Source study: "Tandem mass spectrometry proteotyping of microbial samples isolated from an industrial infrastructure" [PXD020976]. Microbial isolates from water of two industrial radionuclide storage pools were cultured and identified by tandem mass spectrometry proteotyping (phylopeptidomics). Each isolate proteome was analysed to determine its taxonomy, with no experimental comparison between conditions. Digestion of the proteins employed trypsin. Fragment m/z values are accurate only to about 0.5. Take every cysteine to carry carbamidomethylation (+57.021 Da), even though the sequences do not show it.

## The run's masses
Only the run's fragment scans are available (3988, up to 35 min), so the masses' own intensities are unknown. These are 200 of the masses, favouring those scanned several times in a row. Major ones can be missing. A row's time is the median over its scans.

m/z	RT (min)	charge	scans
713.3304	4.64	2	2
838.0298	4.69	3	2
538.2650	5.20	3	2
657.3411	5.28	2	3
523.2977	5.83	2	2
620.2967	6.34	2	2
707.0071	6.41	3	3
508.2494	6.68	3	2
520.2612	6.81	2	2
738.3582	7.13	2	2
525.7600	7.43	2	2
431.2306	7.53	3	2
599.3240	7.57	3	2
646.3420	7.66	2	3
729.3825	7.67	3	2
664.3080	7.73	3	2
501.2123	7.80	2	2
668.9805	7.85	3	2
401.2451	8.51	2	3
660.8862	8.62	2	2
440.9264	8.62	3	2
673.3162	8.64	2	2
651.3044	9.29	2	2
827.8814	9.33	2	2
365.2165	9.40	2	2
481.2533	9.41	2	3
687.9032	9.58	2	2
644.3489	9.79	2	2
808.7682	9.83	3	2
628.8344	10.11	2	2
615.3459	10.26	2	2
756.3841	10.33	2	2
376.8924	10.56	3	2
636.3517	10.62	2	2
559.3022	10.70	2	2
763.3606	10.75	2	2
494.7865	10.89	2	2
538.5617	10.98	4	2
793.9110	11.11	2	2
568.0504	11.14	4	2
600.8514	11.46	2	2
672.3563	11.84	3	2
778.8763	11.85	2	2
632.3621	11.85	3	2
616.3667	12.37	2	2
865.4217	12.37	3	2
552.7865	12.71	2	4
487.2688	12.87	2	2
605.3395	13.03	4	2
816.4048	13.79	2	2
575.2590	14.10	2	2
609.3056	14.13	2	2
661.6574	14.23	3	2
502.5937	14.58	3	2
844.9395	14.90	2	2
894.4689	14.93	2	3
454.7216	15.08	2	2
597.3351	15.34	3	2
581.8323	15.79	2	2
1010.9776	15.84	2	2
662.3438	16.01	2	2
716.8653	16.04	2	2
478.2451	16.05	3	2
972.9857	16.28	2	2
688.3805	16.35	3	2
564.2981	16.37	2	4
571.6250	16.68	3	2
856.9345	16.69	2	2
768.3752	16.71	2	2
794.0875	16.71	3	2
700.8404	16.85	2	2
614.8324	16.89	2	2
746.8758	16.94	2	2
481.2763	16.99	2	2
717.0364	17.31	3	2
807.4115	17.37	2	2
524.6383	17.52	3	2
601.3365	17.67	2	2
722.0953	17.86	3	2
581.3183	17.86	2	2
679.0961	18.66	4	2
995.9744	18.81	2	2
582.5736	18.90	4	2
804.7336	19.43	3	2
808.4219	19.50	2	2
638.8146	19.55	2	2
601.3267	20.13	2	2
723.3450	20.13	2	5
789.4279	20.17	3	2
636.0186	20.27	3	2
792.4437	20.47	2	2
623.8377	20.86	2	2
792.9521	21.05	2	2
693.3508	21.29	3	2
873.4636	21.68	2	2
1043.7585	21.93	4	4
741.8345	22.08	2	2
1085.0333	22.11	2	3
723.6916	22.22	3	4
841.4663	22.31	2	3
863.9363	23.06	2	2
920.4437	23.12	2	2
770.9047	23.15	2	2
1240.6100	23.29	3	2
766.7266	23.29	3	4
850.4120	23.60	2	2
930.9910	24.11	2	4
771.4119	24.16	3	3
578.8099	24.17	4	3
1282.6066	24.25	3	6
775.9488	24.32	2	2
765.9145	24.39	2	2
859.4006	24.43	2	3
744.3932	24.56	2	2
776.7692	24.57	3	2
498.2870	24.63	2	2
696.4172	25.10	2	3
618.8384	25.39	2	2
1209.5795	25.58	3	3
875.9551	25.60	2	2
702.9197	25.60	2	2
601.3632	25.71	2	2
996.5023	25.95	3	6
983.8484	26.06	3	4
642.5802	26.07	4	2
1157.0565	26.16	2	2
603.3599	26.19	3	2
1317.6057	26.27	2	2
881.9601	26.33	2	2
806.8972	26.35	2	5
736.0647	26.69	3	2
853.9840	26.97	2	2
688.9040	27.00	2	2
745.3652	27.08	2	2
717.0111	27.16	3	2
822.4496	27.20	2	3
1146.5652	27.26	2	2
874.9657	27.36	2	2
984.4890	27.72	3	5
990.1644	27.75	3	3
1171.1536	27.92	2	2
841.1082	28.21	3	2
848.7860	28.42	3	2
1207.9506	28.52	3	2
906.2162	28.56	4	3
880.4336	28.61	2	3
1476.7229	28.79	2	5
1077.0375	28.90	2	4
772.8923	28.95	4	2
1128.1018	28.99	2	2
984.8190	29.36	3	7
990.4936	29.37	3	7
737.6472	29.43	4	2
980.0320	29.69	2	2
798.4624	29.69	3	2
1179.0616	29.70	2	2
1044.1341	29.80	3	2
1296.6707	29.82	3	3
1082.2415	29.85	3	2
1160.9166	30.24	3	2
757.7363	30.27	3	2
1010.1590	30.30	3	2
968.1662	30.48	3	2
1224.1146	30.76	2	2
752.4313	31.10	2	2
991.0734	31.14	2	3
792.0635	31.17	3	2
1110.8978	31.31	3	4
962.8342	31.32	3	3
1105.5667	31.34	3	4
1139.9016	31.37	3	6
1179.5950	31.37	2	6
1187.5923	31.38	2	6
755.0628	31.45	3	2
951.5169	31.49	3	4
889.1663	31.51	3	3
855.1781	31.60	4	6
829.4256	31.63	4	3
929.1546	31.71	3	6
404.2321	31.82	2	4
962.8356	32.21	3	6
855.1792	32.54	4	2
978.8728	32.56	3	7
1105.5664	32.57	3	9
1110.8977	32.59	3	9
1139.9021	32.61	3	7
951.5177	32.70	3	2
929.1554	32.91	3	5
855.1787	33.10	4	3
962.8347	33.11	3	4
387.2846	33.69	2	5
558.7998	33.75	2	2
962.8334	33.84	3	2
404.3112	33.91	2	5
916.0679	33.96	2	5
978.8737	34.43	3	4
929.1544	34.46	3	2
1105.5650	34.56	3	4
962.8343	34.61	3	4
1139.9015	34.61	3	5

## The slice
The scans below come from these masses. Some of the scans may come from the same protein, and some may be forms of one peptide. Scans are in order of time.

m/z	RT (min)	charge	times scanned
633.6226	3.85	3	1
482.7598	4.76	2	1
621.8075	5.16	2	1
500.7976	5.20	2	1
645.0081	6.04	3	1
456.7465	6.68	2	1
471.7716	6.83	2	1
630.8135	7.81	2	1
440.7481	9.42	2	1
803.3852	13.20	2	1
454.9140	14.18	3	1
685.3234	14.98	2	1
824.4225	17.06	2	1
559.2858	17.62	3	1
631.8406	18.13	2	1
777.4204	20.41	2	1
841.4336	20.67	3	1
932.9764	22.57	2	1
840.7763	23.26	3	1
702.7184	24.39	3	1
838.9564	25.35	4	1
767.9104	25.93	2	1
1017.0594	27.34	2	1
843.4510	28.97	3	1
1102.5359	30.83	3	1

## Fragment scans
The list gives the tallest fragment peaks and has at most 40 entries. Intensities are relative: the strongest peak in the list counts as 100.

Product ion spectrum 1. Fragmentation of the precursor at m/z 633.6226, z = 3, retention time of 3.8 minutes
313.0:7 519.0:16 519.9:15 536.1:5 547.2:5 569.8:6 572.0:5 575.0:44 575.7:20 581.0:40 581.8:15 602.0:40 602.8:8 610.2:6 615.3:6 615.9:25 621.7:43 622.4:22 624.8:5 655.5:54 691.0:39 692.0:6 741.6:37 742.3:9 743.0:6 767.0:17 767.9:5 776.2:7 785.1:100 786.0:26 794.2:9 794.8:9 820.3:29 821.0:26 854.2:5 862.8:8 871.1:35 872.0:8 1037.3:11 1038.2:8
Candidate: SATASTAGGHTAERCEHR
P(correct): 0.99
Source protein: Protein hcp1 (hcp1_2, A0A1C0XND2, Ralstonia pickettii)
Annotation: 655.5 (y11²⁺) | 691.0 (y12²⁺) | 741.6 (y13²⁺) | 785.1 (y14²⁺) | 820.3 (y15²⁺) | 871.1 (y16²⁺) | 581.0 (y16³⁺) | 519.0 (b6) | 572.0 (b13²⁺) | 794.2 (b16²⁺) | 862.8 (b17²⁺) | 313.0 (b4-H2O)

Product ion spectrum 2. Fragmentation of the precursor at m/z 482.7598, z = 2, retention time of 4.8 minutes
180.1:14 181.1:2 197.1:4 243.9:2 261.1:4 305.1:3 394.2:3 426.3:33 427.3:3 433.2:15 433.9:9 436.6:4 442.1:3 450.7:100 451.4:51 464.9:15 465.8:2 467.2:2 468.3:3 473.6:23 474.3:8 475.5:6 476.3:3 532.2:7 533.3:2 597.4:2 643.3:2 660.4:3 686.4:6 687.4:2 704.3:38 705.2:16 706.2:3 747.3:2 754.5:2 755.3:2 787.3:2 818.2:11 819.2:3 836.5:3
Candidate: LM[Oxidation]GDKVSAK
P(correct): 0.99
Source protein: Biotin carboxylase (Rpic_3032, B2UCF0, Ralstonia pickettii)
Annotation: 305.1 (y3) | 532.2 (y5) | 704.3 (y7) | 426.3 (y8²⁺) | 261.1 (b2) | 433.2 (b4) | 660.4 (b6) | 747.3 (b7) | 818.2 (b8) | 686.4 (y7-H2O) | 643.3 (b6-NH3) | 473.6 (precursor-H2O²⁺) | 705.2 (y7+i) | 819.2 (b8+i)

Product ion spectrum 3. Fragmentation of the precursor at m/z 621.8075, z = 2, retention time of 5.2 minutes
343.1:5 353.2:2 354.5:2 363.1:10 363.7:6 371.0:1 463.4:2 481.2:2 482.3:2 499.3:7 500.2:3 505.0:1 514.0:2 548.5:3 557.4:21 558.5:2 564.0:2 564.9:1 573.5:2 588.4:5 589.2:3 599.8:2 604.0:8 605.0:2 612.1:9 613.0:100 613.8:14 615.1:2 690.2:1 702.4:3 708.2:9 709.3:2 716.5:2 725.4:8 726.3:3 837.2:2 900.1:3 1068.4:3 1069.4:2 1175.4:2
Candidate: ESTAEPERPAR
P(correct): 0.99
Source protein: Substrate-binding domain-containing protein (GJQ57_14020, A0A7X2HNG6, Ralstonia pickettii)
Annotation: 343.1 (y3) | 499.3 (y4) | 725.4 (y6) | 363.1 (y6²⁺) | 557.4 (y10²⁺) | 1068.4 (b10) | 482.3 (y4-NH3) | 708.2 (y6-NH3) | 613.0 (precursor-H2O²⁺) | 709.3 (y6-NH3+i) | 1069.4 (b10+i)

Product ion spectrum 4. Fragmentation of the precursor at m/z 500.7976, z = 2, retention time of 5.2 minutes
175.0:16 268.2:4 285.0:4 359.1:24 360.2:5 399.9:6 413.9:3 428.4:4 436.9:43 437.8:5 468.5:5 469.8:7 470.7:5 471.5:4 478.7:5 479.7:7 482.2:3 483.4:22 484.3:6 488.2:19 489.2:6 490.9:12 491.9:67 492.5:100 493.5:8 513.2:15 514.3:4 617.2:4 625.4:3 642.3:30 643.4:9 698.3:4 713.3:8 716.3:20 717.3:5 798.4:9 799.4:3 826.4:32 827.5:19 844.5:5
Candidate: KRVEEAIR
P(correct): 0.99
Source protein: Substrate-binding domain-containing protein (GJQ57_14020, A0A7X2HNG6, Ralstonia pickettii)
Annotation: 175.0 (y1) | 359.1 (y3) | 488.2 (y4) | 617.2 (y5) | 716.3 (y6) | 436.9 (y7²⁺) | 285.0 (b2) | 513.2 (b4) | 642.3 (b5) | 713.3 (b6) | 826.4 (b7) | 698.3 (y6-H2O) | 268.2 (b2-NH3) | 798.4 (a7) | 491.9 (precursor-H2O²⁺) | 492.5 (precursor-NH3²⁺) | 360.2 (y3+i) | 489.2 (y4+i) | 514.3 (b4+i) | 643.4 (b5+i) | 717.3 (y6+i) | 827.5 (b7+i)

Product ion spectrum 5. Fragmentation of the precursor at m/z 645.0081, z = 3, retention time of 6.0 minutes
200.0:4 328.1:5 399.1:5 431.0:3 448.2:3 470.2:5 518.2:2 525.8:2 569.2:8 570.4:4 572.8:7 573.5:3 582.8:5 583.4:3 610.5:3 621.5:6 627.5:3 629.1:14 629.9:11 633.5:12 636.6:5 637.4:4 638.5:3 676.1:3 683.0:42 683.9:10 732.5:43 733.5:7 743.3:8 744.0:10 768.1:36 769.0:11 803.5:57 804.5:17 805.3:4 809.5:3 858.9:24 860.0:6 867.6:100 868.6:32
Candidate: LDPNEVYEIQGKGLTTR
P(correct): 0.40
Source protein: Uncharacterized protein (LEL_03669, A0A168JA20, Akanthomyces lecanii), if the peptide is right
Annotation: 732.5 (y7) | 431.0 (y8²⁺) | 633.5 (y11²⁺) | 683.0 (y12²⁺) | 569.2 (b5) | 570.4 (b5+i) | 733.5 (y7+i)

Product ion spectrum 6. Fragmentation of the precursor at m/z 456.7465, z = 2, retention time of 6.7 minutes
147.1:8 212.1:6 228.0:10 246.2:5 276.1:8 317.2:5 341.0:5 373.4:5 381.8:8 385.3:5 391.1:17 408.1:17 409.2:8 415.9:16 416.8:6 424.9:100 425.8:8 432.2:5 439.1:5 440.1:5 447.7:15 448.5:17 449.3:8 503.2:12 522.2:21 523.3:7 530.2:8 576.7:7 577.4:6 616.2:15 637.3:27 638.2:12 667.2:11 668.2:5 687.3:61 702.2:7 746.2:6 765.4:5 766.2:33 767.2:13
Candidate: M[Oxidation]KDIYVK
P(correct): 0.99
Source protein: Protein hcp1 (hcp1_2, A0A1C0XND2, Ralstonia pickettii)
Annotation: 147.1 (y1) | 522.2 (y4) | 637.3 (y5) | 765.4 (y6) | 276.1 (b2) | 391.1 (b3) | 667.2 (b5) | 766.2 (b6) | 228.0 (y2-H2O) | 447.7 (precursor-H2O²⁺) | 523.3 (y4+i) | 638.2 (y5+i) | 668.2 (b5+i) | 767.2 (b6+i)

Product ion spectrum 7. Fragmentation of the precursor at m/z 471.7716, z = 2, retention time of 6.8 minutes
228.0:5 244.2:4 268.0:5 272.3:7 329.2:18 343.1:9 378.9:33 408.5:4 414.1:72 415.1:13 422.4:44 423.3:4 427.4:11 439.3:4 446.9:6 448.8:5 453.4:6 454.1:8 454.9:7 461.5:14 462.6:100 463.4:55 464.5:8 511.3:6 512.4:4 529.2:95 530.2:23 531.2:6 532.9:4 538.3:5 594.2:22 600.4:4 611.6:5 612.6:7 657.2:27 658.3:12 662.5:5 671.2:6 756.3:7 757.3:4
Candidate: VSVKDAAPR
P(correct): 0.99
Source protein: Large ribosomal subunit protein uL14 (rplN, B2UEK9, Ralstonia pickettii)
Annotation: 343.1 (y3) | 414.1 (y4) | 529.2 (y5) | 657.2 (y6) | 329.2 (y6²⁺) | 756.3 (y7) | 378.9 (y7²⁺) | 422.4 (y8²⁺) | 671.2 (b7) | 268.0 (b3-H2O) | 462.6 (precursor-H2O²⁺) | 415.1 (y4+i) | 530.2 (y5+i) | 658.3 (y6+i) | 757.3 (y7+i)

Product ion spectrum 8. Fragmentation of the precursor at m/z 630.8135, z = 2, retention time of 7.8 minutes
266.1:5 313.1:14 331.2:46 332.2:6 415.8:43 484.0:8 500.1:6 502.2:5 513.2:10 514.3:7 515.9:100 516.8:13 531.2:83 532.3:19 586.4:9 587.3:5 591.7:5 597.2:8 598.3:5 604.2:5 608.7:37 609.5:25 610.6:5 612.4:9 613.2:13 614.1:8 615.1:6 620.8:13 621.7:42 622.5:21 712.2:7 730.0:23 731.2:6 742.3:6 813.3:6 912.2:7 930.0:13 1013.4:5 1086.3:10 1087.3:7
Candidate: TEAEALDAERR
P(correct): 0.99
Source protein: DUF2968 domain-containing protein (GJQ57_04250, A0A7X2L9A4, Ralstonia pickettii)
Annotation: 331.2 (y2) | 531.2 (y4) | 415.8 (y7²⁺) | 515.9 (y9²⁺) | 502.2 (b5) | 730.0 (b7) | 930.0 (b9) | 1086.3 (b10) | 313.1 (y2-H2O) | 513.2 (y4-H2O) | 742.3 (y6-NH3) | 813.3 (y7-NH3) | 1013.4 (y9-NH3) | 484.0 (b5-H2O) | 597.2 (b6-H2O) | 712.2 (b7-H2O) | 912.2 (b9-H2O) | 621.7 (precursor-H2O²⁺) | 532.3 (y4+i) | 731.2 (b7+i) | 1087.3 (b10+i)

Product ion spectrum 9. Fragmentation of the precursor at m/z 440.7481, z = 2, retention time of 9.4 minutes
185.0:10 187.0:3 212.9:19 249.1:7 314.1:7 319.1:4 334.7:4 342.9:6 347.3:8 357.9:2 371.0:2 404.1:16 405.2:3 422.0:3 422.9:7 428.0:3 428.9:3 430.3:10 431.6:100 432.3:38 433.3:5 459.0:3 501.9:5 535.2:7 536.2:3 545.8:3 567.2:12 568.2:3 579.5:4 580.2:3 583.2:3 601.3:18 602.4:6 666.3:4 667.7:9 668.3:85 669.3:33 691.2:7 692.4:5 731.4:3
Candidate: VITYGATR
P(correct): 0.95
Source protein: Biotin carboxylase (Rpic_3032, B2UCF0, Ralstonia pickettii)
Annotation: 347.3 (y3) | 404.1 (y4) | 567.2 (y5) | 668.3 (y6) | 212.9 (b2) | 314.1 (b3) | 185.0 (a2) | 431.6 (precursor-H2O²⁺) | 405.2 (y4+i) | 568.2 (y5+i) | 669.3 (y6+i)

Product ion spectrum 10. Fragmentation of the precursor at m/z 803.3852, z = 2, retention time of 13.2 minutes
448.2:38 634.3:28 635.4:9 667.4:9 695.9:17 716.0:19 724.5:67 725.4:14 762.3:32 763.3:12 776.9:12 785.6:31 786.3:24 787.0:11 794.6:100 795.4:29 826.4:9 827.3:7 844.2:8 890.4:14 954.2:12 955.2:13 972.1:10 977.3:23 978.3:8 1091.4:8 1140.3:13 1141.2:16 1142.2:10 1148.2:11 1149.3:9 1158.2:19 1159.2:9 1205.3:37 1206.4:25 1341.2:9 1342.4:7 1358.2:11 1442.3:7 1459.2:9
Candidate: SAGGQGGNSQGAWSLTK
P(correct): 0.99
Source protein: Protein hcp1 (hcp1_2, A0A1C0XND2, Ralstonia pickettii)
Annotation: 448.2 (y4) | 634.3 (y5) | 762.3 (y7) | 890.4 (y8) | 977.3 (y9) | 1091.4 (y10) | 1148.2 (y11) | 1205.3 (y12) | 667.4 (y13²⁺) | 695.9 (y14²⁺) | 724.5 (y15²⁺) | 716.0 (b9) | 844.2 (b10) | 972.1 (b12) | 1158.2 (b13) | 1358.2 (b15) | 1459.2 (b16) | 954.2 (b12-H2O) | 955.2 (b12-NH3) | 1140.3 (b13-H2O) | 1141.2 (b13-NH3) | 1341.2 (b15-NH3) | 1442.3 (b16-NH3) | 794.6 (precursor-H2O²⁺) | 635.4 (y5+i) | 763.3 (y7+i) | 978.3 (y9+i) | 1142.2 (b13-NH3+i) | 1149.3 (y11+i) | 1159.2 (b13+i) | 1206.4 (y12+i) | 1342.4 (b15-NH3+i)

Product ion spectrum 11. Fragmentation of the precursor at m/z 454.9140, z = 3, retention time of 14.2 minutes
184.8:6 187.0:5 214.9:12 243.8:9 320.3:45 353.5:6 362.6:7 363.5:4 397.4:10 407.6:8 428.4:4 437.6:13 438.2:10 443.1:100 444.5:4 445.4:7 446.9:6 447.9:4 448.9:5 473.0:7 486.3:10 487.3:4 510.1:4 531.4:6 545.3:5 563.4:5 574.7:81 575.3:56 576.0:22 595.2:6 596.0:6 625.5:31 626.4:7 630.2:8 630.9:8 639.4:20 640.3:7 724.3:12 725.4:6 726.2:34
Candidate: ITSWHVPGGPGVR
P(correct): 0.99
Source protein: Biotin carboxylase (Rpic_3032, B2UCF0, Ralstonia pickettii)
Annotation: 428.4 (y4) | 639.4 (y7) | 320.3 (y7²⁺) | 438.2 (y9²⁺) | 531.4 (y10²⁺) | 574.7 (y11²⁺) | 625.5 (y12²⁺) | 724.3 (b6) | 362.6 (b6²⁺) | 545.3 (b11²⁺) | 214.9 (b2 or y4²⁺) | 640.3 (y7+i) | 725.4 (b6+i)

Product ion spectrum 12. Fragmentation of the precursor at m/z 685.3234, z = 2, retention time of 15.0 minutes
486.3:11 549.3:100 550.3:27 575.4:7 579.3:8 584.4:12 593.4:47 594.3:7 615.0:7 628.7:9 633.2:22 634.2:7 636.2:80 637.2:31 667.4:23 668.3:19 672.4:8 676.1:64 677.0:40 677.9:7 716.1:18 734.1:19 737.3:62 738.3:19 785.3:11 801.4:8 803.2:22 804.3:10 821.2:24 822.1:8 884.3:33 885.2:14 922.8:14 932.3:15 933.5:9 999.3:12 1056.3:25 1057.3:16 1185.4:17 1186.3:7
Candidate: IAEGDFTSPGGYR
P(correct): 0.99
Source protein: Substrate-binding domain-containing protein (GJQ57_14020, A0A7X2HNG6, Ralstonia pickettii)
Annotation: 549.3 (y5) | 636.2 (y6) | 737.3 (y7) | 884.3 (y8) | 999.3 (y9) | 1056.3 (y10) | 1185.4 (y11) | 593.4 (y11²⁺) | 628.7 (y12²⁺) | 633.2 (b6) | 734.1 (b7) | 821.2 (b8) | 716.1 (b7-H2O) | 803.2 (b8-H2O) | 676.1 (precursor-H2O²⁺) | 550.3 (y5+i) | 634.2 (b6+i) | 637.2 (y6+i) | 738.3 (y7+i) | 804.3 (b8-H2O+i) | 822.1 (b8+i) | 885.2 (y8+i) | 1057.3 (y10+i) | 1186.3 (y11+i)

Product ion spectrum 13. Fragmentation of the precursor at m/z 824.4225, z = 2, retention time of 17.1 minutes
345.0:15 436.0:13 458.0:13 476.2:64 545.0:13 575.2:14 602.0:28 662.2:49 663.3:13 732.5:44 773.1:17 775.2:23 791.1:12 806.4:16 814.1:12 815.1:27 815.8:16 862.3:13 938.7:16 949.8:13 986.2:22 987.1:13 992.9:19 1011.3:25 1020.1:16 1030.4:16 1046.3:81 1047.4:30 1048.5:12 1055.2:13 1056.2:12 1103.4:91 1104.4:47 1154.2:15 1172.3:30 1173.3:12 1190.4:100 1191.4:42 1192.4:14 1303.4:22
Candidate: IACISGPSSLSVTAER
P(correct): 0.99
Source protein: Substrate-binding domain-containing protein (GJQ57_14020, A0A7X2HNG6, Ralstonia pickettii)
Annotation: 476.2 (y4) | 575.2 (y5) | 662.2 (y6) | 775.2 (y7) | 862.3 (y8) | 1046.3 (y10) | 1103.4 (y11) | 1190.4 (y12) | 1303.4 (y13) | 732.5 (y14²⁺) | 345.0 (b3) | 458.0 (b4) | 545.0 (b5) | 602.0 (b6) | 986.2 (b10) | 1172.3 (b12) | 815.1 (precursor-H2O²⁺) | 663.3 (y6+i) | 987.1 (b10+i) | 1047.4 (y10+i) | 1104.4 (y11+i) | 1173.3 (b12+i) | 1191.4 (y12+i)

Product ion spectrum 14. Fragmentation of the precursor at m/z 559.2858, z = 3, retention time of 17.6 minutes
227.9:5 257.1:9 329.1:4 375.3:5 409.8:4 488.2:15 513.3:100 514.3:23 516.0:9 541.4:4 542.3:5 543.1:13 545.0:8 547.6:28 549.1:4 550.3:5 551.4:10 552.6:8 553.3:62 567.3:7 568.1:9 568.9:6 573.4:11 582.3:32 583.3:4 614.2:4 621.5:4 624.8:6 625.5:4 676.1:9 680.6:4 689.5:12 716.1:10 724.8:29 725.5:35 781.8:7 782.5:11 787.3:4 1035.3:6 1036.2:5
Candidate: INAEDPFKFTPSPGR
P(correct): 0.99
Source protein: Biotin carboxylase (Rpic_3032, B2UCF0, Ralstonia pickettii)
Annotation: 329.1 (y3) | 513.3 (y5) | 257.1 (y5²⁺) | 614.2 (y6) | 567.3 (y10²⁺) | 624.8 (y11²⁺) | 689.5 (y12²⁺) | 724.8 (y13²⁺) | 781.8 (y14²⁺) | 543.1 (b5) | 787.3 (b7) | 582.3 (b10²⁺) | 716.1 (y13-H2O²⁺) | 573.4 (b10-H2O²⁺) | 553.3 (precursor-H2O³⁺) | 514.3 (y5+i)

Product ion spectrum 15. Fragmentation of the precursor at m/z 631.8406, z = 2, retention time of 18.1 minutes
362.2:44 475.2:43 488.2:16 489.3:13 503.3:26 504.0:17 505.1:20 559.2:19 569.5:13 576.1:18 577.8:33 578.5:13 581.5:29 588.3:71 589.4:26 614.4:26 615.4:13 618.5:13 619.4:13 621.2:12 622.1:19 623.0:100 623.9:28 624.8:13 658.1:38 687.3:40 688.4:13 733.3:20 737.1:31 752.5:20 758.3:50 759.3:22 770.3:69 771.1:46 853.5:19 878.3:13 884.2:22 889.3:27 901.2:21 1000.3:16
Candidate: FDGNAAVLLNTK
P(correct): 0.99
Source protein: Large ribosomal subunit protein uL14 (rplN, B2UEK9, Ralstonia pickettii)
Annotation: 362.2 (y3) | 475.2 (y4) | 588.3 (y5) | 687.3 (y6) | 758.3 (y7) | 1000.3 (y10) | 505.1 (b5) | 576.1 (b6) | 559.2 (b6-NH3) | 770.3 (b8-H2O) | 623.0 (precursor-H2O²⁺) | 589.4 (y5+i) | 688.4 (y6+i) | 759.3 (y7+i)

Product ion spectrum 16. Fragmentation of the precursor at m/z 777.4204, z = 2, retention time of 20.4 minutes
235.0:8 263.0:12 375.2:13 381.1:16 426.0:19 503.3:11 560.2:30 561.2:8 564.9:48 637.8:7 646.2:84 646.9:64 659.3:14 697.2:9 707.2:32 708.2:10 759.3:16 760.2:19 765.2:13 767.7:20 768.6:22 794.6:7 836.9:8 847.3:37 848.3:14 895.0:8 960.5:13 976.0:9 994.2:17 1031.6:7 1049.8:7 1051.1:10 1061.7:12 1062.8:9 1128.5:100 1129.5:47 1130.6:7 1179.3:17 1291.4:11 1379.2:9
Candidate: YVYPALSTVGQSIR
P(correct): 0.99
Source protein: Substrate-binding domain-containing protein (GJQ57_14020, A0A7X2HNG6, Ralstonia pickettii)
Annotation: 375.2 (y3) | 503.3 (y4) | 560.2 (y5) | 659.3 (y6) | 760.2 (y7) | 847.3 (y8) | 960.5 (y9) | 1031.6 (y10) | 1128.5 (y11) | 564.9 (y11²⁺) | 1291.4 (y12) | 646.2 (y12²⁺) | 263.0 (b2) | 426.0 (b3) | 707.2 (b6) | 895.0 (b8) | 994.2 (b9) | 1179.3 (b11) | 235.0 (a2) | 768.6 (precursor-H2O²⁺) | 561.2 (y5+i) | 708.2 (b6+i) | 848.3 (y8+i) | 1129.5 (y11+i)

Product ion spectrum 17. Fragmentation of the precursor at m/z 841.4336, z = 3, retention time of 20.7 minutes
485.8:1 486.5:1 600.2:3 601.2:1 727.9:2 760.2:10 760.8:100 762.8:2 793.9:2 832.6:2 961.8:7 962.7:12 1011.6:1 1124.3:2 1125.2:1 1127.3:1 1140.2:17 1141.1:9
Candidate: SGVPCVPGSEGALPEDPKEILATAK
P(correct): 0.60
Source protein: Biotin carboxylase (Rpic_3032, B2UCF0, Ralstonia pickettii), if the peptide is right
Annotation: 961.8 (y19²⁺) | 1140.2 (y22²⁺) | 760.8 (y22³⁺) | 600.2 (b6) | 601.2 (b6+i)

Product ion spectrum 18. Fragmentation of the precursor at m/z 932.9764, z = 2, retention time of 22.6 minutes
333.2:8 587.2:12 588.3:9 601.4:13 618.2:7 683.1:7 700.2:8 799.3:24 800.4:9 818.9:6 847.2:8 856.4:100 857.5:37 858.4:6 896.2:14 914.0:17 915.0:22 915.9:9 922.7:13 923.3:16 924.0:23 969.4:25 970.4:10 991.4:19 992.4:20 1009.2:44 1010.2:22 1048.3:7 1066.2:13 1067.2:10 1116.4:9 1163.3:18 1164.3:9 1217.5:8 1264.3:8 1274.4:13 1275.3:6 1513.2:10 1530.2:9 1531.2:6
Candidate: VEQSGFTFIGPTPESIR
P(correct): 0.99
Source protein: Biotin carboxylase (Rpic_3032, B2UCF0, Ralstonia pickettii)
Annotation: 601.4 (y5) | 799.3 (y7) | 856.4 (y8) | 969.4 (y9) | 1116.4 (y10) | 1217.5 (y11) | 683.1 (y12²⁺) | 818.9 (y15²⁺) | 896.2 (b8) | 1009.2 (b9) | 1066.2 (b10) | 1163.3 (b11) | 1264.3 (b12) | 991.4 (b9-H2O) | 992.4 (b9-NH3) | 1048.3 (b10-H2O) | 924.0 (precursor-H2O²⁺) | 800.4 (y7+i) | 857.5 (y8+i) | 970.4 (y9+i) | 1010.2 (b9+i) | 1067.2 (b10+i) | 1164.3 (b11+i)

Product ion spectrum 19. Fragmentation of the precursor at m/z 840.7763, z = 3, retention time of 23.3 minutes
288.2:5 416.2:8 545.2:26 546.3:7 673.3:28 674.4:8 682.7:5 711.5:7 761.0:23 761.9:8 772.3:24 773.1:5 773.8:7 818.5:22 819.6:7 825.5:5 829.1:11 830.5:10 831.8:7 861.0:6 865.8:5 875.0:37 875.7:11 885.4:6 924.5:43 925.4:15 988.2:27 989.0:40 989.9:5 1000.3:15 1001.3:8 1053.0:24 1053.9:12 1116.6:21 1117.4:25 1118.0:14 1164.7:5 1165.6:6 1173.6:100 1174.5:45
Candidate: VQVEHPVTEMITGVDIVQEQIR
P(correct): 0.90
Source protein: Biotin carboxylase (Rpic_3032, B2UCF0, Ralstonia pickettii)
Annotation: 288.2 (y2) | 416.2 (y3) | 545.2 (y4) | 673.3 (y5) | 772.3 (y6) | 885.4 (y7) | 1000.3 (y8) | 682.7 (b12²⁺) | 711.5 (b13²⁺) | 761.0 (b14²⁺) | 818.5 (b15²⁺) | 875.0 (b16²⁺) | 924.5 (b17²⁺) | 989.0 (b18²⁺) | 1053.0 (b19²⁺) | 1117.4 (b20²⁺) | 1173.6 (b21²⁺) | 1164.7 (b21-H2O²⁺) | 546.3 (y4+i) | 674.4 (y5+i) | 773.1 (y6+i)

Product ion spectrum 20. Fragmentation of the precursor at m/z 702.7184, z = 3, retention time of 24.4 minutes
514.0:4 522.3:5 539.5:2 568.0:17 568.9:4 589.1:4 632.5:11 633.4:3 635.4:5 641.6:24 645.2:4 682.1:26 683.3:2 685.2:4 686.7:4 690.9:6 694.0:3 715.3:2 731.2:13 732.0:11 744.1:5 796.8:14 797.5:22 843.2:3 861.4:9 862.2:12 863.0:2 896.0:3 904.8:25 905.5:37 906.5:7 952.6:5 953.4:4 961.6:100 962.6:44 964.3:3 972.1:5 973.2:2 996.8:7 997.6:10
Candidate: IALSEMVVEGIQTNVPLHR
P(correct): 0.99
Source protein: Biotin carboxylase (Rpic_3032, B2UCF0, Ralstonia pickettii)
Annotation: 964.3 (y8) | 568.0 (y10²⁺) | 632.5 (y11²⁺) | 682.1 (y12²⁺) | 731.2 (y13²⁺) | 796.8 (y14²⁺) | 861.4 (y15²⁺) | 904.8 (y16²⁺) | 961.6 (y17²⁺) | 996.8 (y18²⁺) | 514.0 (b5) | 645.2 (b6) | 744.1 (b7) | 843.2 (b8)

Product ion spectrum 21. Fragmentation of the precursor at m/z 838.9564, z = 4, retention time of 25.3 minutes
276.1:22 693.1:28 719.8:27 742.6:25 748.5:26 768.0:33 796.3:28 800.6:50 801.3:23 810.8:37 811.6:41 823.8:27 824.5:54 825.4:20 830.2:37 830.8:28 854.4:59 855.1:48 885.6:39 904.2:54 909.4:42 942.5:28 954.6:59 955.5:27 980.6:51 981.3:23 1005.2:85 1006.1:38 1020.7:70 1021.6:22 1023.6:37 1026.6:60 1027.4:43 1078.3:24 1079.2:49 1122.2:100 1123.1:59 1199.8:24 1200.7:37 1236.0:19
Candidate: ATIKDVAALAGVSFTTVSHVINNTRPVNAETR
P(correct): 0.99
Source protein: Substrate-binding domain-containing protein (GJQ57_14020, A0A7X2HNG6, Ralstonia pickettii)
Annotation: 276.1 (y2) | 942.5 (y8) | 693.1 (y12²⁺) | 904.2 (y16²⁺) | 1005.2 (y18²⁺) | 719.8 (y19³⁺) | 1122.2 (y20²⁺) | 748.5 (y20³⁺) | 800.6 (y22³⁺) | 1236.0 (y23²⁺) | 824.5 (y23³⁺) | 885.6 (y25³⁺) | 909.4 (y26³⁺) | 980.6 (y28³⁺) | 1023.6 (y29³⁺) | 823.8 (b17²⁺) | 954.6 (b10 or y17²⁺)

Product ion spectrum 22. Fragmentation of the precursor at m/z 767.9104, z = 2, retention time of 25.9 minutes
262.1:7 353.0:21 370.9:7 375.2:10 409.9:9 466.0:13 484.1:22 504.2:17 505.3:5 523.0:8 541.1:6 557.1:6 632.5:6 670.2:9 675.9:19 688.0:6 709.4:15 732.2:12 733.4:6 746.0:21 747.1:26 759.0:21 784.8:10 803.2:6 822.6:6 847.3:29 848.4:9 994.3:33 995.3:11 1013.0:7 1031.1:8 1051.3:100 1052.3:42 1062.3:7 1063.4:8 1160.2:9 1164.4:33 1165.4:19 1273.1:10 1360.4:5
Candidate: ALSVIGFDDIELSR
P(correct): 0.99
Source protein: Substrate-binding domain-containing protein (GJQ57_14020, A0A7X2HNG6, Ralstonia pickettii)
Annotation: 262.1 (y2) | 375.2 (y3) | 504.2 (y4) | 732.2 (y6) | 847.3 (y7) | 994.3 (y8) | 1051.3 (y9) | 1164.4 (y10) | 632.5 (y11²⁺) | 675.9 (y12²⁺) | 370.9 (b4) | 484.1 (b5) | 541.1 (b6) | 803.2 (b8) | 1031.1 (b10) | 1160.2 (b11) | 1360.4 (b13) | 353.0 (b4-H2O) | 466.0 (b5-H2O) | 523.0 (b6-H2O) | 670.2 (b7-H2O) | 759.0 (precursor-H2O²⁺) | 505.3 (y4+i) | 733.4 (y6+i) | 848.4 (y7+i) | 995.3 (y8+i) | 1052.3 (y9+i) | 1165.4 (y10+i)

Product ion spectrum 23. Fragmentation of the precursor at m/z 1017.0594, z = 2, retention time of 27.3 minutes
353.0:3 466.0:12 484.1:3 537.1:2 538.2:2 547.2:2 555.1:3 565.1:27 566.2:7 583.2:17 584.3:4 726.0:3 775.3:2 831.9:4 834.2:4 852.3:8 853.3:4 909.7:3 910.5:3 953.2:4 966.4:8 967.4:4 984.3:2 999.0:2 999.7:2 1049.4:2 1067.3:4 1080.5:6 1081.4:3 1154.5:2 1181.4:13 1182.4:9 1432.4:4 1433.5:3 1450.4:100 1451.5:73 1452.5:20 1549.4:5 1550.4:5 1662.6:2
Candidate: TIGVLVPTATNPYFAELAR
P(correct): 0.90
Source protein: Substrate-binding domain-containing protein (GJQ57_14020, A0A7X2HNG6, Ralstonia pickettii)
Annotation: 966.4 (y8) | 1080.5 (y9) | 1181.4 (y10) | 1450.4 (y13) | 726.0 (y13²⁺) | 1549.4 (y14) | 775.3 (y14²⁺) | 1662.6 (y15) | 831.9 (y15²⁺) | 484.1 (b5) | 583.2 (b6) | 852.3 (b9) | 953.2 (b10) | 1067.3 (b11) | 1432.4 (y13-H2O) | 353.0 (b4-H2O) | 466.0 (b5-H2O) | 565.1 (b6-H2O) | 834.2 (b9-H2O) | 1049.4 (b11-H2O) | 555.1 (a6) | 566.2 (b6-H2O+i) | 584.3 (b6+i) | 853.3 (b9+i) | 967.4 (y8+i) | 1081.4 (y9+i) | 1182.4 (y10+i) | 1451.5 (y13+i) | 1550.4 (y14+i)

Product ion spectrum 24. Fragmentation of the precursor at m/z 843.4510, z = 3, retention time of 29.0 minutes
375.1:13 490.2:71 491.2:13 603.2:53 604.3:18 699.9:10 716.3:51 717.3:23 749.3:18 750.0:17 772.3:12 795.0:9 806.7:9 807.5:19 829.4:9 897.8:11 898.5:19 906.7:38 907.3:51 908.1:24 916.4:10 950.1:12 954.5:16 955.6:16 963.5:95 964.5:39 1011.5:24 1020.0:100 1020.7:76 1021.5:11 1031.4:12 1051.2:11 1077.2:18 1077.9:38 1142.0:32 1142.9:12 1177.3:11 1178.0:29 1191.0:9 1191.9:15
Candidate: VQRPLNYAIVDEVDSILIDEAR
P(correct): 0.90
Source protein: Protein translocase subunit SecA (secA, B2UCW7, Ralstonia pickettii)
Annotation: 375.1 (y3) | 490.2 (y4) | 603.2 (y5) | 716.3 (y6) | 916.4 (y8) | 1031.4 (y9) | 699.9 (b12²⁺) | 749.3 (b13²⁺) | 806.7 (b14²⁺) | 907.3 (b16²⁺) | 963.5 (b17²⁺) | 1020.0 (b18²⁺) | 1077.9 (b19²⁺) | 1142.0 (b20²⁺) | 1178.0 (b21²⁺) | 954.5 (b17-H2O²⁺) | 829.4 (y7 or y15²⁺) | 491.2 (y4+i) | 604.3 (y5+i) | 717.3 (y6+i)

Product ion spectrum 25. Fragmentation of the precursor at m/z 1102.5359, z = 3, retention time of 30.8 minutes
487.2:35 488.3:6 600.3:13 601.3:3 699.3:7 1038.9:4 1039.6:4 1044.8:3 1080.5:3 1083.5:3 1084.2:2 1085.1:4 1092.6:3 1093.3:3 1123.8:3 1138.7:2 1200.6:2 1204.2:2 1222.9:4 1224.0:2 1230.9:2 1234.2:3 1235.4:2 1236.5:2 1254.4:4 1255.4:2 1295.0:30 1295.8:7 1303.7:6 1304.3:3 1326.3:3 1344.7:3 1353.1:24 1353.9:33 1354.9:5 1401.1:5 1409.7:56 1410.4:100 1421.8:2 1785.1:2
Candidate: LSGMTGTADTEAYEFQEIYGLETVVIPTNR
P(correct): 0.60
Source protein: Protein translocase subunit SecA (secA, B2UCW7, Ralstonia pickettii), if the peptide is right
Annotation: 487.2 (y4) | 600.3 (y5) | 699.3 (y6) | 1236.5 (y21²⁺) | 1204.2 (b22²⁺) | 1254.4 (b23²⁺) | 1304.3 (b24²⁺) | 1353.9 (b25²⁺) | 1410.4 (b26²⁺) | 1295.0 (b24-H2O²⁺) | 1401.1 (b26-H2O²⁺) | 488.3 (y4+i) | 601.3 (y5+i)

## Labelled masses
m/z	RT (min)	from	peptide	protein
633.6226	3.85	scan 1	SATASTAGGHTAERCEHR	Protein hcp1 (A0A1C0XND2)
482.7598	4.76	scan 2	LM[Oxidation]GDKVSAK	Biotin carboxylase (B2UCF0)
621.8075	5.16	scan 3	ESTAEPERPAR	Substrate-binding domain-containing protein (A0A7X2HNG6)
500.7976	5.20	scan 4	KRVEEAIR	Substrate-binding domain-containing protein (A0A7X2HNG6)
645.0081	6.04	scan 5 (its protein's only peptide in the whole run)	LDPNEVYEIQGKGLTTR (only a guess)	Uncharacterized protein (A0A168JA20), if the peptide is right (rests on one peptide)
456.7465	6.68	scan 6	M[Oxidation]KDIYVK	Protein hcp1 (A0A1C0XND2)
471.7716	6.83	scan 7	VSVKDAAPR	rplN
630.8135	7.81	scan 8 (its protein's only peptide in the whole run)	TEAEALDAERR	DUF2968 domain-containing protein (A0A7X2L9A4) (rests on one peptide)
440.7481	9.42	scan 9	VITYGATR	Biotin carboxylase (B2UCF0)
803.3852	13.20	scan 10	SAGGQGGNSQGAWSLTK	Protein hcp1 (A0A1C0XND2)
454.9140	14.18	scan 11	ITSWHVPGGPGVR	Biotin carboxylase (B2UCF0)
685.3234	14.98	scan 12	IAEGDFTSPGGYR	Substrate-binding domain-containing protein (A0A7X2HNG6)
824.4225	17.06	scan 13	IACISGPSSLSVTAER	Substrate-binding domain-containing protein (A0A7X2HNG6)
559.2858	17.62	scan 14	INAEDPFKFTPSPGR	Biotin carboxylase (B2UCF0)
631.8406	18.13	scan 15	FDGNAAVLLNTK	rplN
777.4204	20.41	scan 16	YVYPALSTVGQSIR	Substrate-binding domain-containing protein (A0A7X2HNG6)
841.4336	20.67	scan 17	SGVPCVPGSEGALPEDPKEILATAK (uncertain)	Biotin carboxylase (B2UCF0), if the peptide is right
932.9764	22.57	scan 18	VEQSGFTFIGPTPESIR	Biotin carboxylase (B2UCF0)
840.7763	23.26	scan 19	VQVEHPVTEMITGVDIVQEQIR	Biotin carboxylase (B2UCF0)
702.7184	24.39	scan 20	IALSEMVVEGIQTNVPLHR	Biotin carboxylase (B2UCF0)
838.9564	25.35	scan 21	ATIKDVAALAGVSFTTVSHVINNTRPVNAETR	Substrate-binding domain-containing protein (A0A7X2HNG6)
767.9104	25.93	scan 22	ALSVIGFDDIELSR	Substrate-binding domain-containing protein (A0A7X2HNG6)
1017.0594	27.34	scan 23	TIGVLVPTATNPYFAELAR	Substrate-binding domain-containing protein (A0A7X2HNG6)
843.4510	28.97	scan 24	VQRPLNYAIVDEVDSILIDEAR	secA
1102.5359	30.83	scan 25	LSGMTGTADTEAYEFQEIYGLETVVIPTNR (uncertain)	secA, if the peptide is right

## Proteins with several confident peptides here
- Scans 1, 6 and 10: 3 peptides of Protein hcp1 (hcp1_2, A0A1C0XND2, Ralstonia pickettii). These scans cover residues 1-7, 40-57 and 144-160 of its 167 residues.
- Scans 2, 9, 11, 14, 18, 19 and 20: 7 peptides of Biotin carboxylase (Rpic_3032, B2UCF0, Ralstonia pickettii). These scans cover residues 95-120, 293-314, 339-366, 388-395 and 404-422 of its 455 residues. Scan 17 may belong here too.
- Scans 3, 4, 12, 13, 16, 21, 22 and 23: 8 peptides of Substrate-binding domain-containing protein (GJQ57_14020, A0A7X2HNG6, Ralstonia pickettii). These scans cover residues 2-41, 61-79, 179-194, 214-226, 266-293 and 334-344 of its 346 residues.
- Scans 7 and 15: 2 peptides of Large ribosomal subunit protein uL14 (rplN, B2UEK9, Ralstonia pickettii). These scans cover residues 41-49 and 79-90 of its 122 residues.